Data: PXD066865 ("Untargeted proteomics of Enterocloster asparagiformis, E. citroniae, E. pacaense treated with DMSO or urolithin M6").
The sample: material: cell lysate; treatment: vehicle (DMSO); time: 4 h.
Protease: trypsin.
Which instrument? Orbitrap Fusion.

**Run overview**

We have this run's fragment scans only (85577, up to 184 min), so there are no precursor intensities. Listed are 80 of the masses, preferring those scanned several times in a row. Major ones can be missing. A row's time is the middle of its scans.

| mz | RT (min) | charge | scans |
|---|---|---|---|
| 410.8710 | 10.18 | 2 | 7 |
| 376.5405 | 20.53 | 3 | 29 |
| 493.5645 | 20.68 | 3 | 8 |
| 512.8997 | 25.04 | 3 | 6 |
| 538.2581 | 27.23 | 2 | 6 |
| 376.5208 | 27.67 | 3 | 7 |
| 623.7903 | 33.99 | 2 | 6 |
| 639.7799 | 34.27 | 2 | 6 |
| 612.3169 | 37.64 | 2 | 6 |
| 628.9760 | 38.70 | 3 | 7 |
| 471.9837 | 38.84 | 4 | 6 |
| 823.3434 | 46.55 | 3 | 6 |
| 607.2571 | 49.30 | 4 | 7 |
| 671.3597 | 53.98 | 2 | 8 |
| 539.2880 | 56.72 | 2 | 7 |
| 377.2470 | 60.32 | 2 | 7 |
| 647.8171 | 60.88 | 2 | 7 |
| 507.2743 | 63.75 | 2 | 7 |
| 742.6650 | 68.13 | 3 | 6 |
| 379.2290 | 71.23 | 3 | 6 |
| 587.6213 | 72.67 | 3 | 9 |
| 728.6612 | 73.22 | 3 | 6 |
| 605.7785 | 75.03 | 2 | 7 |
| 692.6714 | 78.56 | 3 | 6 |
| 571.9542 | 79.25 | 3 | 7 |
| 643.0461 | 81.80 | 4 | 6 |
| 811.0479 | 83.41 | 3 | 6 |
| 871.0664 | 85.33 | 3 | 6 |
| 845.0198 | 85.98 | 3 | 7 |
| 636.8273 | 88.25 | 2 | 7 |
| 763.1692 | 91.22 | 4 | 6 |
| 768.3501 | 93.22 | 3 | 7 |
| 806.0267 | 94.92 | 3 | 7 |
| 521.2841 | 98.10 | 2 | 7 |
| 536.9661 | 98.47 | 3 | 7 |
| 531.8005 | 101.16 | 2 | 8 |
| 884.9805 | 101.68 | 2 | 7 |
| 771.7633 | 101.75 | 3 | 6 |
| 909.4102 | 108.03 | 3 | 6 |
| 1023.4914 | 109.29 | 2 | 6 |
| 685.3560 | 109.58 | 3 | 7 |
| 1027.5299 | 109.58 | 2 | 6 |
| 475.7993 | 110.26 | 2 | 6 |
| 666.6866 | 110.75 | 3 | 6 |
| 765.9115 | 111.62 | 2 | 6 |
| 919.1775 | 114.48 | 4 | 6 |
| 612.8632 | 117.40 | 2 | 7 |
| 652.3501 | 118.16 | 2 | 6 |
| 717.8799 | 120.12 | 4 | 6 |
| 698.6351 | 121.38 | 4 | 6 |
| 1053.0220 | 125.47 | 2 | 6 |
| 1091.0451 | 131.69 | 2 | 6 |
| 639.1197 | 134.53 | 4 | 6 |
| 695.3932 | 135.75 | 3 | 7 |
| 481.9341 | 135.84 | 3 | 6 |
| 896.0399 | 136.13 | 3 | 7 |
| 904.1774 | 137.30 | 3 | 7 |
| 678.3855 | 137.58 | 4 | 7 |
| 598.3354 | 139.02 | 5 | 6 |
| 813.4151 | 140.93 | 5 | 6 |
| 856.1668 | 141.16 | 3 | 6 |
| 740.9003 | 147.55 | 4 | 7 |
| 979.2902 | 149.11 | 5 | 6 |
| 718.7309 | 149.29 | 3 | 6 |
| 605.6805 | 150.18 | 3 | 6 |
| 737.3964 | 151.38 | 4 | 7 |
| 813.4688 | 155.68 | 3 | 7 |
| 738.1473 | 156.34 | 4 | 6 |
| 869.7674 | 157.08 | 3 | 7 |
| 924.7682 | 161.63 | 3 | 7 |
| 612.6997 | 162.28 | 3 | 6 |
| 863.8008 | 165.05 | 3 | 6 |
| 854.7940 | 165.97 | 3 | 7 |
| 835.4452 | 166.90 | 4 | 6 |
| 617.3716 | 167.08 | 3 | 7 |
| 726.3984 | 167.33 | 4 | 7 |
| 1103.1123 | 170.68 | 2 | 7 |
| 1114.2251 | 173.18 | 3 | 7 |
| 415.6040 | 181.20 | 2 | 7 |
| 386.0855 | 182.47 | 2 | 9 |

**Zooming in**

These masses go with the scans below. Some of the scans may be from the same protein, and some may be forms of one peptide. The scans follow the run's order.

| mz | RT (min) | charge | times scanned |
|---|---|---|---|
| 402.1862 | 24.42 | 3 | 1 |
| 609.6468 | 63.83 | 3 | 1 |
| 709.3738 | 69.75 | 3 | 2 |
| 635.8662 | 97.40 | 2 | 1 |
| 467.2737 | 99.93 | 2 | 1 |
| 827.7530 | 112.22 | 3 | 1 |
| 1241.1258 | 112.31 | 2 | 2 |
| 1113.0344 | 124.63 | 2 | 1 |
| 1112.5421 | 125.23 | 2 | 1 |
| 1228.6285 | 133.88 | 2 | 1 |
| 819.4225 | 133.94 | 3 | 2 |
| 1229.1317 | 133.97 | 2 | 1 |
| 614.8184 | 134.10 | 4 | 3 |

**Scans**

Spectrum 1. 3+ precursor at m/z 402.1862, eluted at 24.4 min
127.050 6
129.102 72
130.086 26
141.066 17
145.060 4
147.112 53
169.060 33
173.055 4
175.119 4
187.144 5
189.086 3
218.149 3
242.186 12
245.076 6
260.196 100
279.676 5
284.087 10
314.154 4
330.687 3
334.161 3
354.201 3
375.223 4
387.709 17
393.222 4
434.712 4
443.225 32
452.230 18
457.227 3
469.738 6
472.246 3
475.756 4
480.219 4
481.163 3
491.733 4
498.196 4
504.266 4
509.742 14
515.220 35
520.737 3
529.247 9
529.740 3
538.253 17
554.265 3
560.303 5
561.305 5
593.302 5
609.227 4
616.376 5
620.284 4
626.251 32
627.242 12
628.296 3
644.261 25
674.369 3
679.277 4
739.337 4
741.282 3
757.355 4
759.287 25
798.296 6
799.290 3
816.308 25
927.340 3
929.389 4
Possible sequences:
- EGDENREDIK, 0.99
Annotated peaks: 129.10 y1-H2O; 130.09 y1-NH3; 145.06 int GD-CO; 147.11 y1; 169.06 b2-H2O; 173.06 int GD; 242.19 y2-H2O; 245.08 int DE; 260.20 y2; 284.09 b3-H2O; 330.69 y5²⁺; 375.22 y3; 387.71 y6²⁺; 443.23 y7-H2O²⁺; 452.23 y7²⁺; 504.27 y4; 509.74 y8²⁺; 515.22 int DENR; 529.25 y9-H2O²⁺; 529.74 y9-NH3²⁺; 538.25 y9²⁺; 927.34 b8-H2O

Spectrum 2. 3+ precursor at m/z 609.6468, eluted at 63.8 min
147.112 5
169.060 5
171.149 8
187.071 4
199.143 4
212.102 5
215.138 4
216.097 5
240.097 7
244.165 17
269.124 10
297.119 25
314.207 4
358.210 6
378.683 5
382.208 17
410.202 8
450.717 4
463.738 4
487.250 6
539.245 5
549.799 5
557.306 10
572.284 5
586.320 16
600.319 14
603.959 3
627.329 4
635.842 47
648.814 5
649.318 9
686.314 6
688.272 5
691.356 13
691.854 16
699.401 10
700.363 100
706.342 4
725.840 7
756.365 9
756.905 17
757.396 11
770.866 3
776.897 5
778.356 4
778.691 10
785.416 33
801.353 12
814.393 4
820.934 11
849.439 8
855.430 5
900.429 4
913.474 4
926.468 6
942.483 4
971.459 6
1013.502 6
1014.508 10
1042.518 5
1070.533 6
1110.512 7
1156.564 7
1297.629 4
Possible sequences:
- EGAGLEATRNEIVENPK, 0.99
Annotated peaks: 147.11 y1; 169.06 b2-H2O; 187.07 b2; 212.10 int NP; 240.10 b3-H2O; 244.17 y2; 297.12 b4-H2O; 358.21 y3; 410.20 b5-H2O; 487.25 y4; 539.25 b6-H2O; 549.80 y9²⁺; 586.32 y5; 600.32 y10²⁺; 627.33 y11-NH3²⁺; 635.84 y11²⁺; 691.36 y12-H2O²⁺; 691.85 y12-NH3²⁺; 699.40 y6; 700.36 y12²⁺; 756.91 y13²⁺; 776.90 y14-NH3²⁺; 785.42 y14²⁺; 820.93 y15²⁺; 849.44 y16²⁺; 942.48 y8; 1110.51 b11-H2O

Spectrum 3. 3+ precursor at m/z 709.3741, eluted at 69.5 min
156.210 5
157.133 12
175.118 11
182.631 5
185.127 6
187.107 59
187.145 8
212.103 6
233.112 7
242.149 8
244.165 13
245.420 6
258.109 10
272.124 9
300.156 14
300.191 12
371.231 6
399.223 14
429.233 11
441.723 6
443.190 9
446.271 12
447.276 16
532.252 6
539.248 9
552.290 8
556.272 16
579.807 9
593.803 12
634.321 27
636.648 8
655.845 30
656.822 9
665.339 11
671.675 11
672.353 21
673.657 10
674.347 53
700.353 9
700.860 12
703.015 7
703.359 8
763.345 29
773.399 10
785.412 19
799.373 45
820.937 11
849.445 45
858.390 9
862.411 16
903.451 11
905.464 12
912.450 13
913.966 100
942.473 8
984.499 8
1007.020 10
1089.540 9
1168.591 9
Possible sequences:
- LK(+58.01)EGAGLEATRNEIVENPK, 0.40
Annotated peaks: 242.15 int AGL; 244.17 y2; 258.11 int EGA; 300.16 int GLE; 300.19 b2; 429.23 b3; 671.68 y18³⁺; 700.35 y12²⁺; 700.86 y12²⁺ isotope; 703.36 precursor-H2O³⁺; 785.41 y14²⁺; 820.94 y15²⁺; 849.45 y16²⁺; 905.46 y17-NH3²⁺; 913.97 y17²⁺; 942.47 y8; 1007.02 y18²⁺

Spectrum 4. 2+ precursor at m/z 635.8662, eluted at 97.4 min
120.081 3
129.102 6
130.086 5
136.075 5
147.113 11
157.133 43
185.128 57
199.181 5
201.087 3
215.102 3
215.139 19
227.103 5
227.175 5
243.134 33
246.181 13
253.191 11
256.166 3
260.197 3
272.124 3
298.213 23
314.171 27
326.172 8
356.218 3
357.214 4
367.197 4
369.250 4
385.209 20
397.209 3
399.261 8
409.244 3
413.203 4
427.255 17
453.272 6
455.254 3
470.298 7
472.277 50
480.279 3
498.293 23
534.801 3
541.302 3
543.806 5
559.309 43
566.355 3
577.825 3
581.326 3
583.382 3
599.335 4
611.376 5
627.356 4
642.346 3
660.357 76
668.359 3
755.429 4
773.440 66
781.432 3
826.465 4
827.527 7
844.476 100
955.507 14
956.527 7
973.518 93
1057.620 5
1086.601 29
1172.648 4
Possible sequences:
- ALIEALTSPEVK, 0.99
Annotated peaks: 129.10 y1-H2O; 130.09 y1-NH3; 147.11 y1; 157.13 a2; 185.13 b2; 199.18 int LI-CO; 201.09 int EA; 215.14 int LT; 227.10 int PE; 227.18 int LI; 243.13 int IE; 246.18 y2; 298.21 b3; 314.17 int IEA; 326.17 int PEV; 356.22 int LIE; 357.21 y3-H2O; 399.26 a4; 409.24 b4-H2O; 413.20 int SPEV; 427.26 b4; 455.25 y4-NH3; 470.30 a5; 472.28 y4; 480.28 b5-H2O; 498.29 b5; 534.80 y10-H2O²⁺; 541.30 y5-H2O; 543.81 y10²⁺; 559.31 y5; 583.38 a6; 611.38 b6; 627.36 precursor-NH3²⁺; 642.35 y6-H2O; 660.36 y6; 755.43 y7-H2O; 773.44 y7; 826.47 y8-H2O; 844.48 y8; 955.51 y9-H2O; 973.52 y9; 1086.60 y10

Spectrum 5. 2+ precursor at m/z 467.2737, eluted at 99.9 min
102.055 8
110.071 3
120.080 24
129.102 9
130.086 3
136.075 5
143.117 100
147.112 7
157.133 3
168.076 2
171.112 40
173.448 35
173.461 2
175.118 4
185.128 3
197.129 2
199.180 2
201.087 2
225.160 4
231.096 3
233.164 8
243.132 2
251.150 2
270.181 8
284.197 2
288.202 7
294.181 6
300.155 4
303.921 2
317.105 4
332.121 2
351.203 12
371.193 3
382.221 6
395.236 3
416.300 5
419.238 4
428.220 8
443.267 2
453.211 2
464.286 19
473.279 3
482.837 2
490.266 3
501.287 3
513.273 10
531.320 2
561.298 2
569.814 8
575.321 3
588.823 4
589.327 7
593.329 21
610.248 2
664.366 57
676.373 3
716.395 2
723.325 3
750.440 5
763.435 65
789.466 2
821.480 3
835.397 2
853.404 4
Possible sequences:
- GIVAELGFK, 0.99
Annotated peaks: 102.06 Imm-E; 120.08 Imm-F; 129.10 y1-H2O; 130.09 y1-NH3; 143.12 a2; 147.11 y1; 171.11 b2; 201.09 int AE; 243.13 int EL; 270.18 b3; 284.20 int IVA; 294.18 y2; 300.16 int VAE; 351.20 y3; 371.19 int AELG; 382.22 y7²⁺; 464.29 y4; 575.32 y5-H2O; 593.33 y5; 664.37 y6; 763.44 y7

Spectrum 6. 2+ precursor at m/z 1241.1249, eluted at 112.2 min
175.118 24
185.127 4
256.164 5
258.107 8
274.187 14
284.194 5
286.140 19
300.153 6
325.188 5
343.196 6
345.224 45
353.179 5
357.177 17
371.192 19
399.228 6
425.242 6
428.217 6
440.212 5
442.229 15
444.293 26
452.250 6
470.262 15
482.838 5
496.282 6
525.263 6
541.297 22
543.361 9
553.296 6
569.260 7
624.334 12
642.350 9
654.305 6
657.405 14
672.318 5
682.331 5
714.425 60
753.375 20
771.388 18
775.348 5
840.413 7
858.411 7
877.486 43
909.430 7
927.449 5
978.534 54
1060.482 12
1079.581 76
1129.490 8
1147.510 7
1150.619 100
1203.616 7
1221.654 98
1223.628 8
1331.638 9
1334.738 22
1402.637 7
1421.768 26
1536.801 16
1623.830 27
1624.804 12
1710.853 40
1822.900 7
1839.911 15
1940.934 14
Possible sequences:
- VADALATESSDSLAATTYGNVVAVR, 0.99
Annotated peaks: 175.12 y1; 185.13 int AL; 256.16 int ALA; 258.11 int ADA; 274.19 y2; 286.14 b3; 300.15 int DAL; 343.20 int SLAA; 345.22 y3; 357.18 b4; 371.19 int ADAL; 444.29 y4; 452.25 b5-H2O; 470.26 b5; 541.30 b6; 543.36 y5; 624.33 b7-H2O; 642.35 b7; 657.41 y6; 714.43 y7; 753.38 b8-H2O; 771.39 b8; 840.41 b9-H2O; 858.41 b9; 877.49 y8; 927.45 b10-H2O; 978.53 y9; 1060.48 b11; 1079.58 y10; 1129.49 b12-H2O; 1147.51 b12; 1150.62 y11; 1221.65 y12; 1331.64 b14; 1334.74 y13; 1421.77 y14; 1536.80 y15; 1623.83 y16; 1710.85 y17; 1822.90 y18-NH3; 1839.91 y18; 1940.93 y19

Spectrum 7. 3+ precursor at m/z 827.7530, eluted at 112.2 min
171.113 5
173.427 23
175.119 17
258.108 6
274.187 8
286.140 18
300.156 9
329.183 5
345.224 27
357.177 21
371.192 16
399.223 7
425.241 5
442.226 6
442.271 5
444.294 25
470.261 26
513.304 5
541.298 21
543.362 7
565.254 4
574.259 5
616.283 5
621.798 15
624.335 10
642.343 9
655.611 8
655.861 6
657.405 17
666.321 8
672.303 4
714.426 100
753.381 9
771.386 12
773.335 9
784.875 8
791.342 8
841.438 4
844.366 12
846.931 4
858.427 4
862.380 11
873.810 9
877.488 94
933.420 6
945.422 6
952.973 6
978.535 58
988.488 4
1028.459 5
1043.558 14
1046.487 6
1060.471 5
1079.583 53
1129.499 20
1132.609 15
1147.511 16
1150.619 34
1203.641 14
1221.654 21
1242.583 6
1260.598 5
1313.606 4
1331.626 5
Same neutral mass as scan 6, at another charge and at about the same time. The peaks in common include scan 6's y5, y6, y7, y8, y9, y10, y11 and y12.
Possible sequences:
- VADALATESSDSLAATTYGNVVAVR, 0.99
Annotated peaks: 171.11 b2; 175.12 y1; 258.11 int ADA; 274.19 y2; 286.14 b3; 300.16 int DAL; 329.18 a4; 345.22 y3; 357.18 b4; 371.19 int ADAL; 444.29 y4; 470.26 b5; 513.30 a6; 541.30 b6; 543.36 y5; 624.34 b7-H2O; 642.34 b7; 657.41 y6; 714.43 y7; 753.38 b8-H2O; 771.39 b8; 846.93 y17-H2O²⁺; 858.43 b9; 877.49 y8; 978.54 y9; 1060.47 b11; 1079.58 y10; 1129.50 b12-H2O; 1132.61 y11-H2O; 1147.51 b12; 1150.62 y11; 1203.64 y12-H2O; 1221.65 y12; 1242.58 b13-H2O; 1260.60 b13; 1331.63 b14

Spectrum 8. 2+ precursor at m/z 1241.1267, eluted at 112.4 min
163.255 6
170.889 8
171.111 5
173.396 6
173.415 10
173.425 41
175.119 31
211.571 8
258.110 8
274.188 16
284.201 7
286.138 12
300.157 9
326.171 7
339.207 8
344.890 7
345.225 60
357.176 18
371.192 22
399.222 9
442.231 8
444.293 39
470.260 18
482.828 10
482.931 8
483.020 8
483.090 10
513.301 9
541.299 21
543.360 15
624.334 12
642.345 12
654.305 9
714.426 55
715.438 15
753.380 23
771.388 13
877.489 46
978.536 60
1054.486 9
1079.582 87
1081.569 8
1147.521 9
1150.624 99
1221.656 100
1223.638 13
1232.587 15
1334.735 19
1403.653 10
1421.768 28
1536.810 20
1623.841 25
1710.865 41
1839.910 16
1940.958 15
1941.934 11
Same neutral mass as scan 7, at another charge and at about the same time. Recurring here: scan 7's y4, y5, y7, y8, y9, y10, y11 and y12.
Possible sequences:
- VADALATESSDSLAATTYGNVVAVR, 0.99
Annotated peaks: 171.11 b2; 175.12 y1; 258.11 int ADA; 274.19 y2; 286.14 b3; 300.16 int DAL; 345.23 y3; 357.18 b4; 371.19 int ADAL; 444.29 y4; 470.26 b5; 513.30 a6; 541.30 b6; 543.36 y5; 624.33 b7-H2O; 642.35 b7; 714.43 y7; 753.38 b8-H2O; 771.39 b8; 877.49 y8; 978.54 y9; 1079.58 y10; 1147.52 b12; 1150.62 y11; 1221.66 y12; 1334.74 y13; 1421.77 y14; 1536.81 y15; 1623.84 y16; 1710.87 y17; 1839.91 y18; 1940.96 y19

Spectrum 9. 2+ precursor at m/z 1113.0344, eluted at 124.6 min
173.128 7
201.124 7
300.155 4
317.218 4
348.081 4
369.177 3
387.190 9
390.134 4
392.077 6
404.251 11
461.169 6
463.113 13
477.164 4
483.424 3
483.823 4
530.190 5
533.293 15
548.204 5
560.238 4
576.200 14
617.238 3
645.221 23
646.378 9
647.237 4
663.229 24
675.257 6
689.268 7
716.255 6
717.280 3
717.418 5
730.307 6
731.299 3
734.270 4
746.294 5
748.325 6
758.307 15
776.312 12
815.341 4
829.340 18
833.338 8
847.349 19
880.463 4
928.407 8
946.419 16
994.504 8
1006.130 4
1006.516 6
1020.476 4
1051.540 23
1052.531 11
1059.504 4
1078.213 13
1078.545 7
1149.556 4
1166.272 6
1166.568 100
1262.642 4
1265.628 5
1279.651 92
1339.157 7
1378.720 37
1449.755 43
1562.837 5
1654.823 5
Possible sequences:
- SLADC[+58.0055]DIAVIN[+0.9840]GNYAIESGLK, 0.85
Annotated peaks: 173.13 a2; 201.12 b2; 300.16 int LAD; 317.22 y3; 369.18 b4-H2O; 387.19 b4; 390.13 int C[+58.0055]DI; 392.08 int DC[+58.0055]D; 404.25 y4; 461.17 int LADC[+58.0055]; 463.11 int ADC[+58.0055]D; 530.19 b5-H2O; 533.29 y5; 548.20 b5; 645.22 b6-H2O; 646.38 y6; 663.23 b6; 717.42 y7; 758.31 b7-H2O; 776.31 b7; 829.34 b8-H2O; 847.35 b8; 928.41 b9-H2O; 946.42 b9; 1051.54 y10; 1059.50 b10; 1166.57 y11; 1279.65 y12; 1378.72 y13; 1449.76 y14; 1562.84 y15

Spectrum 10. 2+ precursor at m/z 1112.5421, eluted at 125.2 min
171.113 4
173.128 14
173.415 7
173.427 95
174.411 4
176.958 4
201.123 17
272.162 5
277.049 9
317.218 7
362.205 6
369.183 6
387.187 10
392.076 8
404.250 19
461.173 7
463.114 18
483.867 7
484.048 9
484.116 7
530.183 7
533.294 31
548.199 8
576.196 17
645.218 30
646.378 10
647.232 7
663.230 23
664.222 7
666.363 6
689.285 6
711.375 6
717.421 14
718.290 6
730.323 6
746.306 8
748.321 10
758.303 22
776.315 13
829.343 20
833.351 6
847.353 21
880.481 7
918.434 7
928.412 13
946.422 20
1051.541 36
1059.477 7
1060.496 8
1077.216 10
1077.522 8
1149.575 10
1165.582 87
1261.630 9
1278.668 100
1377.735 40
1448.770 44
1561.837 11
Compared with scan 9, this peptide measures about 0.98 Da lighter. Recurring here: that scan's b8, b9, y3, y4, y5, y6, y7 and y10. Moved by the same mass: scan 9's y11 to 1165.58, y12 to 1278.67, y13 to 1377.74, y14 to 1448.77, y15 to 1561.84.
Possible sequences:
- SLADC[+58.0055]DIAVINGNYAIESGLK, 0.90
Annotated peaks: 171.11 int AV; 173.13 a2; 201.12 b2; 272.16 b3; 277.05 int DC[+58.0055]; 317.22 y3; 369.18 b4-H2O; 387.19 b4; 392.08 int DC[+58.0055]D; 404.25 y4; 461.17 int LADC[+58.0055]; 463.11 int ADC[+58.0055]D; 530.18 b5-H2O; 533.29 y5; 548.20 b5; 645.22 b6-H2O; 646.38 y6; 663.23 b6; 717.42 y7; 748.32 a7; 758.30 b7-H2O; 776.32 b7; 829.34 b8-H2O; 847.35 b8; 880.48 y8; 928.41 b9-H2O; 946.42 b9; 1051.54 y10; 1165.58 y11; 1261.63 y12-NH3; 1278.67 y12; 1377.74 y13; 1448.77 y14; 1561.84 y15

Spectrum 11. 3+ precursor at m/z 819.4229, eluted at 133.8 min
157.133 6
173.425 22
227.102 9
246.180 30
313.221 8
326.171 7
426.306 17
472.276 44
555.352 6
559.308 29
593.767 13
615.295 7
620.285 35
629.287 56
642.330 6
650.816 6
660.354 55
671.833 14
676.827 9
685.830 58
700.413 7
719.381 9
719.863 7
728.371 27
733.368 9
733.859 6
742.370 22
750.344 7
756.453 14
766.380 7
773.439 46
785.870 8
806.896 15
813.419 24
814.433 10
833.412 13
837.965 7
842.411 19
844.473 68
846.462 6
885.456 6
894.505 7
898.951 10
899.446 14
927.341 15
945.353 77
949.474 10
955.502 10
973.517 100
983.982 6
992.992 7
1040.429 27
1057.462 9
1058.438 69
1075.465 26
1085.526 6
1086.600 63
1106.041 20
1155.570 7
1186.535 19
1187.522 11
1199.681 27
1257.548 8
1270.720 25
Compared with scan 4, this peptide measures about 1185.53 Da heavier. Shared peaks include that scan's y2, y4, y5, y6, y7, y8, y9 and y10.
Possible sequences:
- EGDENREDIKALIEALTSPEVK, 0.99
Annotated peaks: 227.10 int PE; 246.18 y2; 313.22 int IKA; 326.17 int PEV; 426.31 int IKAL; 472.28 y4; 559.31 y5; 593.77 b10²⁺; 620.29 b11-H2O²⁺; 629.29 b11²⁺; 660.35 y6; 676.83 b12-H2O²⁺; 685.83 b12²⁺; 733.37 b13-H2O²⁺; 733.86 b13-NH3²⁺; 742.37 b13²⁺; 756.45 y14²⁺; 773.44 y7; 806.90 b14²⁺; 813.42 precursor-H2O³⁺; 833.41 b15-H2O²⁺; 842.41 b15²⁺; 844.47 y8; 898.95 b16²⁺; 899.45 b16²⁺ isotope; 927.34 b8-H2O; 945.35 b8; 949.47 b17²⁺; 955.50 y9-H2O; 973.52 y9; 983.98 b18-H2O²⁺; 992.99 b18²⁺; 1040.43 b9-H2O; 1058.44 b9; 1086.60 y10; 1106.04 b20²⁺; 1155.57 b21²⁺; 1186.54 b10; 1199.68 y11; 1270.72 y12

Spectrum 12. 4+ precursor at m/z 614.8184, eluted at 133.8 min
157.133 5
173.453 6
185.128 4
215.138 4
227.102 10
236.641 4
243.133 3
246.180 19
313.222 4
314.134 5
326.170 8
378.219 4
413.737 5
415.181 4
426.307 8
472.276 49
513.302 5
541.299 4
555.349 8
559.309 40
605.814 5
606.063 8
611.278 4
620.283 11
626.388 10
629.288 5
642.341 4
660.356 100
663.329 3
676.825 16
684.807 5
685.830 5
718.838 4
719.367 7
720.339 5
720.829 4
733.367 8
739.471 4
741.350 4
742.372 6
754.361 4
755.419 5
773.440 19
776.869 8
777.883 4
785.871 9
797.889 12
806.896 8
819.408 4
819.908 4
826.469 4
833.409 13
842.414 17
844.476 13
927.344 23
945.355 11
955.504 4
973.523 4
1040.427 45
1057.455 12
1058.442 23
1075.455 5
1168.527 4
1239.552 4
The same neutral mass as scan 11, at another charge and at about the same time. The peaks in common include scan 11's b15²⁺, y2, y4, y5, y6, y7, y8 and y9.
Possible sequences:
- EGDENREDIKALIEALTSPEVK, 0.99
Annotated peaks: 157.13 int AL-CO; 185.13 int AL; 215.14 int LT; 227.10 int PE; 236.64 y4²⁺; 243.13 int IE; 246.18 y2; 313.22 int IKA; 314.13 int SPE; 326.17 int PEV; 378.22 y7-H2O²⁺; 413.74 y8-H2O²⁺; 415.18 int TSPE; 426.31 int IKAL; 472.28 y4; 541.30 y5-H2O; 559.31 y5; 620.28 b11-H2O²⁺; 629.29 b11²⁺; 642.34 y6-H2O; 660.36 y6; 676.83 b12-H2O²⁺; 685.83 b12²⁺; 733.37 b13-H2O²⁺; 742.37 b13²⁺; 773.44 y7; 797.89 b14-H2O²⁺; 806.90 b14²⁺; 826.47 y8-H2O; 833.41 b15-H2O²⁺; 842.41 b15²⁺; 844.48 y8; 927.34 b8-H2O; 945.36 b8; 955.50 y9-H2O; 973.52 y9; 1040.43 b9-H2O; 1058.44 b9; 1168.53 b10-H2O; 1239.55 b11-H2O

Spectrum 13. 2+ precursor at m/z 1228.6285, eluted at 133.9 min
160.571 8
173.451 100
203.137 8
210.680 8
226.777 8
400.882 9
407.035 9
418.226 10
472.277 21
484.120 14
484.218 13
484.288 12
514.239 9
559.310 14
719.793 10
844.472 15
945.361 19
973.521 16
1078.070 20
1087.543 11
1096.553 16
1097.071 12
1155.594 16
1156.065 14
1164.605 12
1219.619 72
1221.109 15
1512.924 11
The same neutral mass as scan 12, at another charge and at about the same time. Recurring here: scan 12's b8, y4, y5, y8 and y9.
Possible sequences:
- EGDENREDIKALIEALTSPEVK, 0.90
Annotated peaks: 472.28 y4; 559.31 y5; 844.47 y8; 945.36 b8; 973.52 y9; 1078.07 y19²⁺; 1155.59 b21²⁺; 1219.62 precursor-H2O²⁺

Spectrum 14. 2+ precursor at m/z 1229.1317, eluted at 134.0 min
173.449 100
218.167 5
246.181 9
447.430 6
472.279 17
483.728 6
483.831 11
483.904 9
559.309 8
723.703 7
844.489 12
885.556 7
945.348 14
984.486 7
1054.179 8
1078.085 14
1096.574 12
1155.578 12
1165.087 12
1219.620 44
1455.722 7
Possible sequences:
- EGDENREDIKALIEALTSPEVK as its M+1 isotope, 0.90
Annotated peaks: 246.18 y2; 472.28 y4; 559.31 y5; 844.49 y8; 945.35 b8; 984.49 b18-NH3²⁺; 1078.09 y19²⁺; 1155.58 b21²⁺; 1219.62 precursor-H2O²⁺

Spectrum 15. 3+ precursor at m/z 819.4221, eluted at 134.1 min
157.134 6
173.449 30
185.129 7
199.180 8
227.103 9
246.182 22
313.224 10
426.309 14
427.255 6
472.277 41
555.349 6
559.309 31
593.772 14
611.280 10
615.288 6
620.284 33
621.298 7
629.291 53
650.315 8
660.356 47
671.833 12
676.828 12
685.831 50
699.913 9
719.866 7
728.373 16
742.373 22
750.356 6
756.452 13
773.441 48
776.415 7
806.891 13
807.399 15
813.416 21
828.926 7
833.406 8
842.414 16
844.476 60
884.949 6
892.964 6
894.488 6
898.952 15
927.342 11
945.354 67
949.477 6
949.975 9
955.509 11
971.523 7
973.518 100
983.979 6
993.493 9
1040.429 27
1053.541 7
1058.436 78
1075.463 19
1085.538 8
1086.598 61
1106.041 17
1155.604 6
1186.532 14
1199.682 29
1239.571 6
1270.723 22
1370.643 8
Same neutral mass as scan 12, in a different charge state and at about the same time. The peaks in common include that scan's b15²⁺, y2, y4, y5, y6, y7, y8 and y9.
Possible sequences:
- EGDENREDIKALIEALTSPEVK, 0.99
Annotated peaks: 157.13 int AL-CO; 185.13 int AL; 227.10 int PE; 246.18 y2; 313.22 int IKA; 426.31 int IKAL; 427.26 int ALIE; 472.28 y4; 559.31 y5; 593.77 b10²⁺; 620.28 b11-H2O²⁺; 629.29 b11²⁺; 660.36 y6; 676.83 b12-H2O²⁺; 685.83 b12²⁺; 699.91 y13²⁺; 742.37 b13²⁺; 756.45 y14²⁺; 773.44 y7; 806.89 b14²⁺; 807.40 b14²⁺ isotope; 813.42 precursor-H2O³⁺; 833.41 b15-H2O²⁺; 842.41 b15²⁺; 844.48 y8; 898.95 b16²⁺; 927.34 b8-H2O; 945.35 b8; 949.48 b17²⁺; 949.98 b17²⁺ isotope; 955.51 y9-H2O; 973.52 y9; 983.98 b18-H2O²⁺; 1040.43 b9-H2O; 1058.44 b9; 1086.60 y10; 1106.04 b20²⁺; 1155.60 y21-NH3²⁺; 1186.53 b10; 1199.68 y11; 1239.57 b11-H2O; 1270.72 y12; 1370.64 b12

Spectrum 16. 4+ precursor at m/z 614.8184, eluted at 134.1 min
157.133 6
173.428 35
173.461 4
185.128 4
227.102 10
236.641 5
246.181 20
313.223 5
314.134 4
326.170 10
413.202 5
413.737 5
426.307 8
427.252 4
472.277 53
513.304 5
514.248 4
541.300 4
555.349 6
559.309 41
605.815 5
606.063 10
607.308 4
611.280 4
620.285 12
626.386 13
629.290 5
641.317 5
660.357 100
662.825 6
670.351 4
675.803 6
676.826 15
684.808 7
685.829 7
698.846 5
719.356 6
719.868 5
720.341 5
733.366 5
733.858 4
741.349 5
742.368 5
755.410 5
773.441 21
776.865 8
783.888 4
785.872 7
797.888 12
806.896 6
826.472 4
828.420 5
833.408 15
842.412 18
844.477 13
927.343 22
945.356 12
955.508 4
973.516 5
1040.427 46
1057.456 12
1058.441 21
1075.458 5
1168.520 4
Same precursor as scan 12 and at about the same time. The peaks in common include that scan's y2, y4, y4²⁺, y5, y6, y7, y8 and y9.
Possible sequences:
- EGDENREDIKALIEALTSPEVK, 0.99
Annotated peaks: 157.13 int AL-CO; 185.13 int AL; 227.10 int PE; 236.64 y4²⁺; 246.18 y2; 313.22 int IKA; 314.13 int SPE; 326.17 int PEV; 413.20 int SPEV; 413.74 y8-H2O²⁺; 426.31 int IKAL; 427.25 int ALIE; 472.28 y4; 541.30 y5-H2O; 559.31 y5; 620.29 b11-H2O²⁺; 629.29 b11²⁺; 660.36 y6; 676.83 b12-H2O²⁺; 685.83 b12²⁺; 733.37 b13-H2O²⁺; 733.86 b13-NH3²⁺; 742.37 b13²⁺; 773.44 y7; 797.89 b14-H2O²⁺; 806.90 b14²⁺; 826.47 y8-H2O; 833.41 b15-H2O²⁺; 842.41 b15²⁺; 844.48 y8; 927.34 b8-H2O; 945.36 b8; 955.51 y9-H2O; 973.52 y9; 1040.43 b9-H2O; 1058.44 b9; 1168.52 b10-H2O

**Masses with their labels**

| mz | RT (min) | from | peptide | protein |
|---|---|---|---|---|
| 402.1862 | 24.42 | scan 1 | EGDENREDIK | NLPA lipoprotein (C0D313) |
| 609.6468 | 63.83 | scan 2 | EGAGLEATRNEIVENPK | NLPA lipoprotein (C0D313) |
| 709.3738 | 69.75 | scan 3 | LK(+58.01)EGAGLEATRNEIVENPK (only a guess) | NLPA lipoprotein (C0D313), if the peptide is right |
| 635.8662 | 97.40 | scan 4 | ALIEALTSPEVK | NLPA lipoprotein (C0D313) |
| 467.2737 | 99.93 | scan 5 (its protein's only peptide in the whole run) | GIVAELGFK | Glycosyltransferase, group 2 family protein (C0CVM2) (rests on one peptide) |
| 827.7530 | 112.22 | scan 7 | VADALATESSDSLAATTYGNVVAVR | NLPA lipoprotein (C0D313) |
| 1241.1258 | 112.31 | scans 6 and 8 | VADALATESSDSLAATTYGNVVAVR | NLPA lipoprotein (C0D313) |
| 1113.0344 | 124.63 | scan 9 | SLADC[+58.0055]DIAVIN[+0.9840]GNYAIESGLK | NLPA lipoprotein (C0D313) |
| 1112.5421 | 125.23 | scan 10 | SLADC[+58.0055]DIAVINGNYAIESGLK | NLPA lipoprotein (C0D313) |
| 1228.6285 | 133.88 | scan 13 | EGDENREDIKALIEALTSPEVK | NLPA lipoprotein (C0D313) |
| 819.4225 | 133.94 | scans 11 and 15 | EGDENREDIKALIEALTSPEVK | NLPA lipoprotein (C0D313) |
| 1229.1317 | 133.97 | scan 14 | EGDENREDIKALIEALTSPEVK as its M+1 isotope | NLPA lipoprotein (C0D313) |
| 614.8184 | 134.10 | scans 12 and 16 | EGDENREDIKALIEALTSPEVK | NLPA lipoprotein (C0D313) |

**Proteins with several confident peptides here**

- Scans 1, 2, 4, 6, 7, 8, 9, 10, 11, 12, 13, 14, 15 and 16: 6 peptides of NLPA lipoprotein (CLOSTASPAR_03653, C0D313, [Clostridium] asparagiforme). These scans cover residues 193-209 and 224-291 of its 306 residues. Scan 3 may belong here too.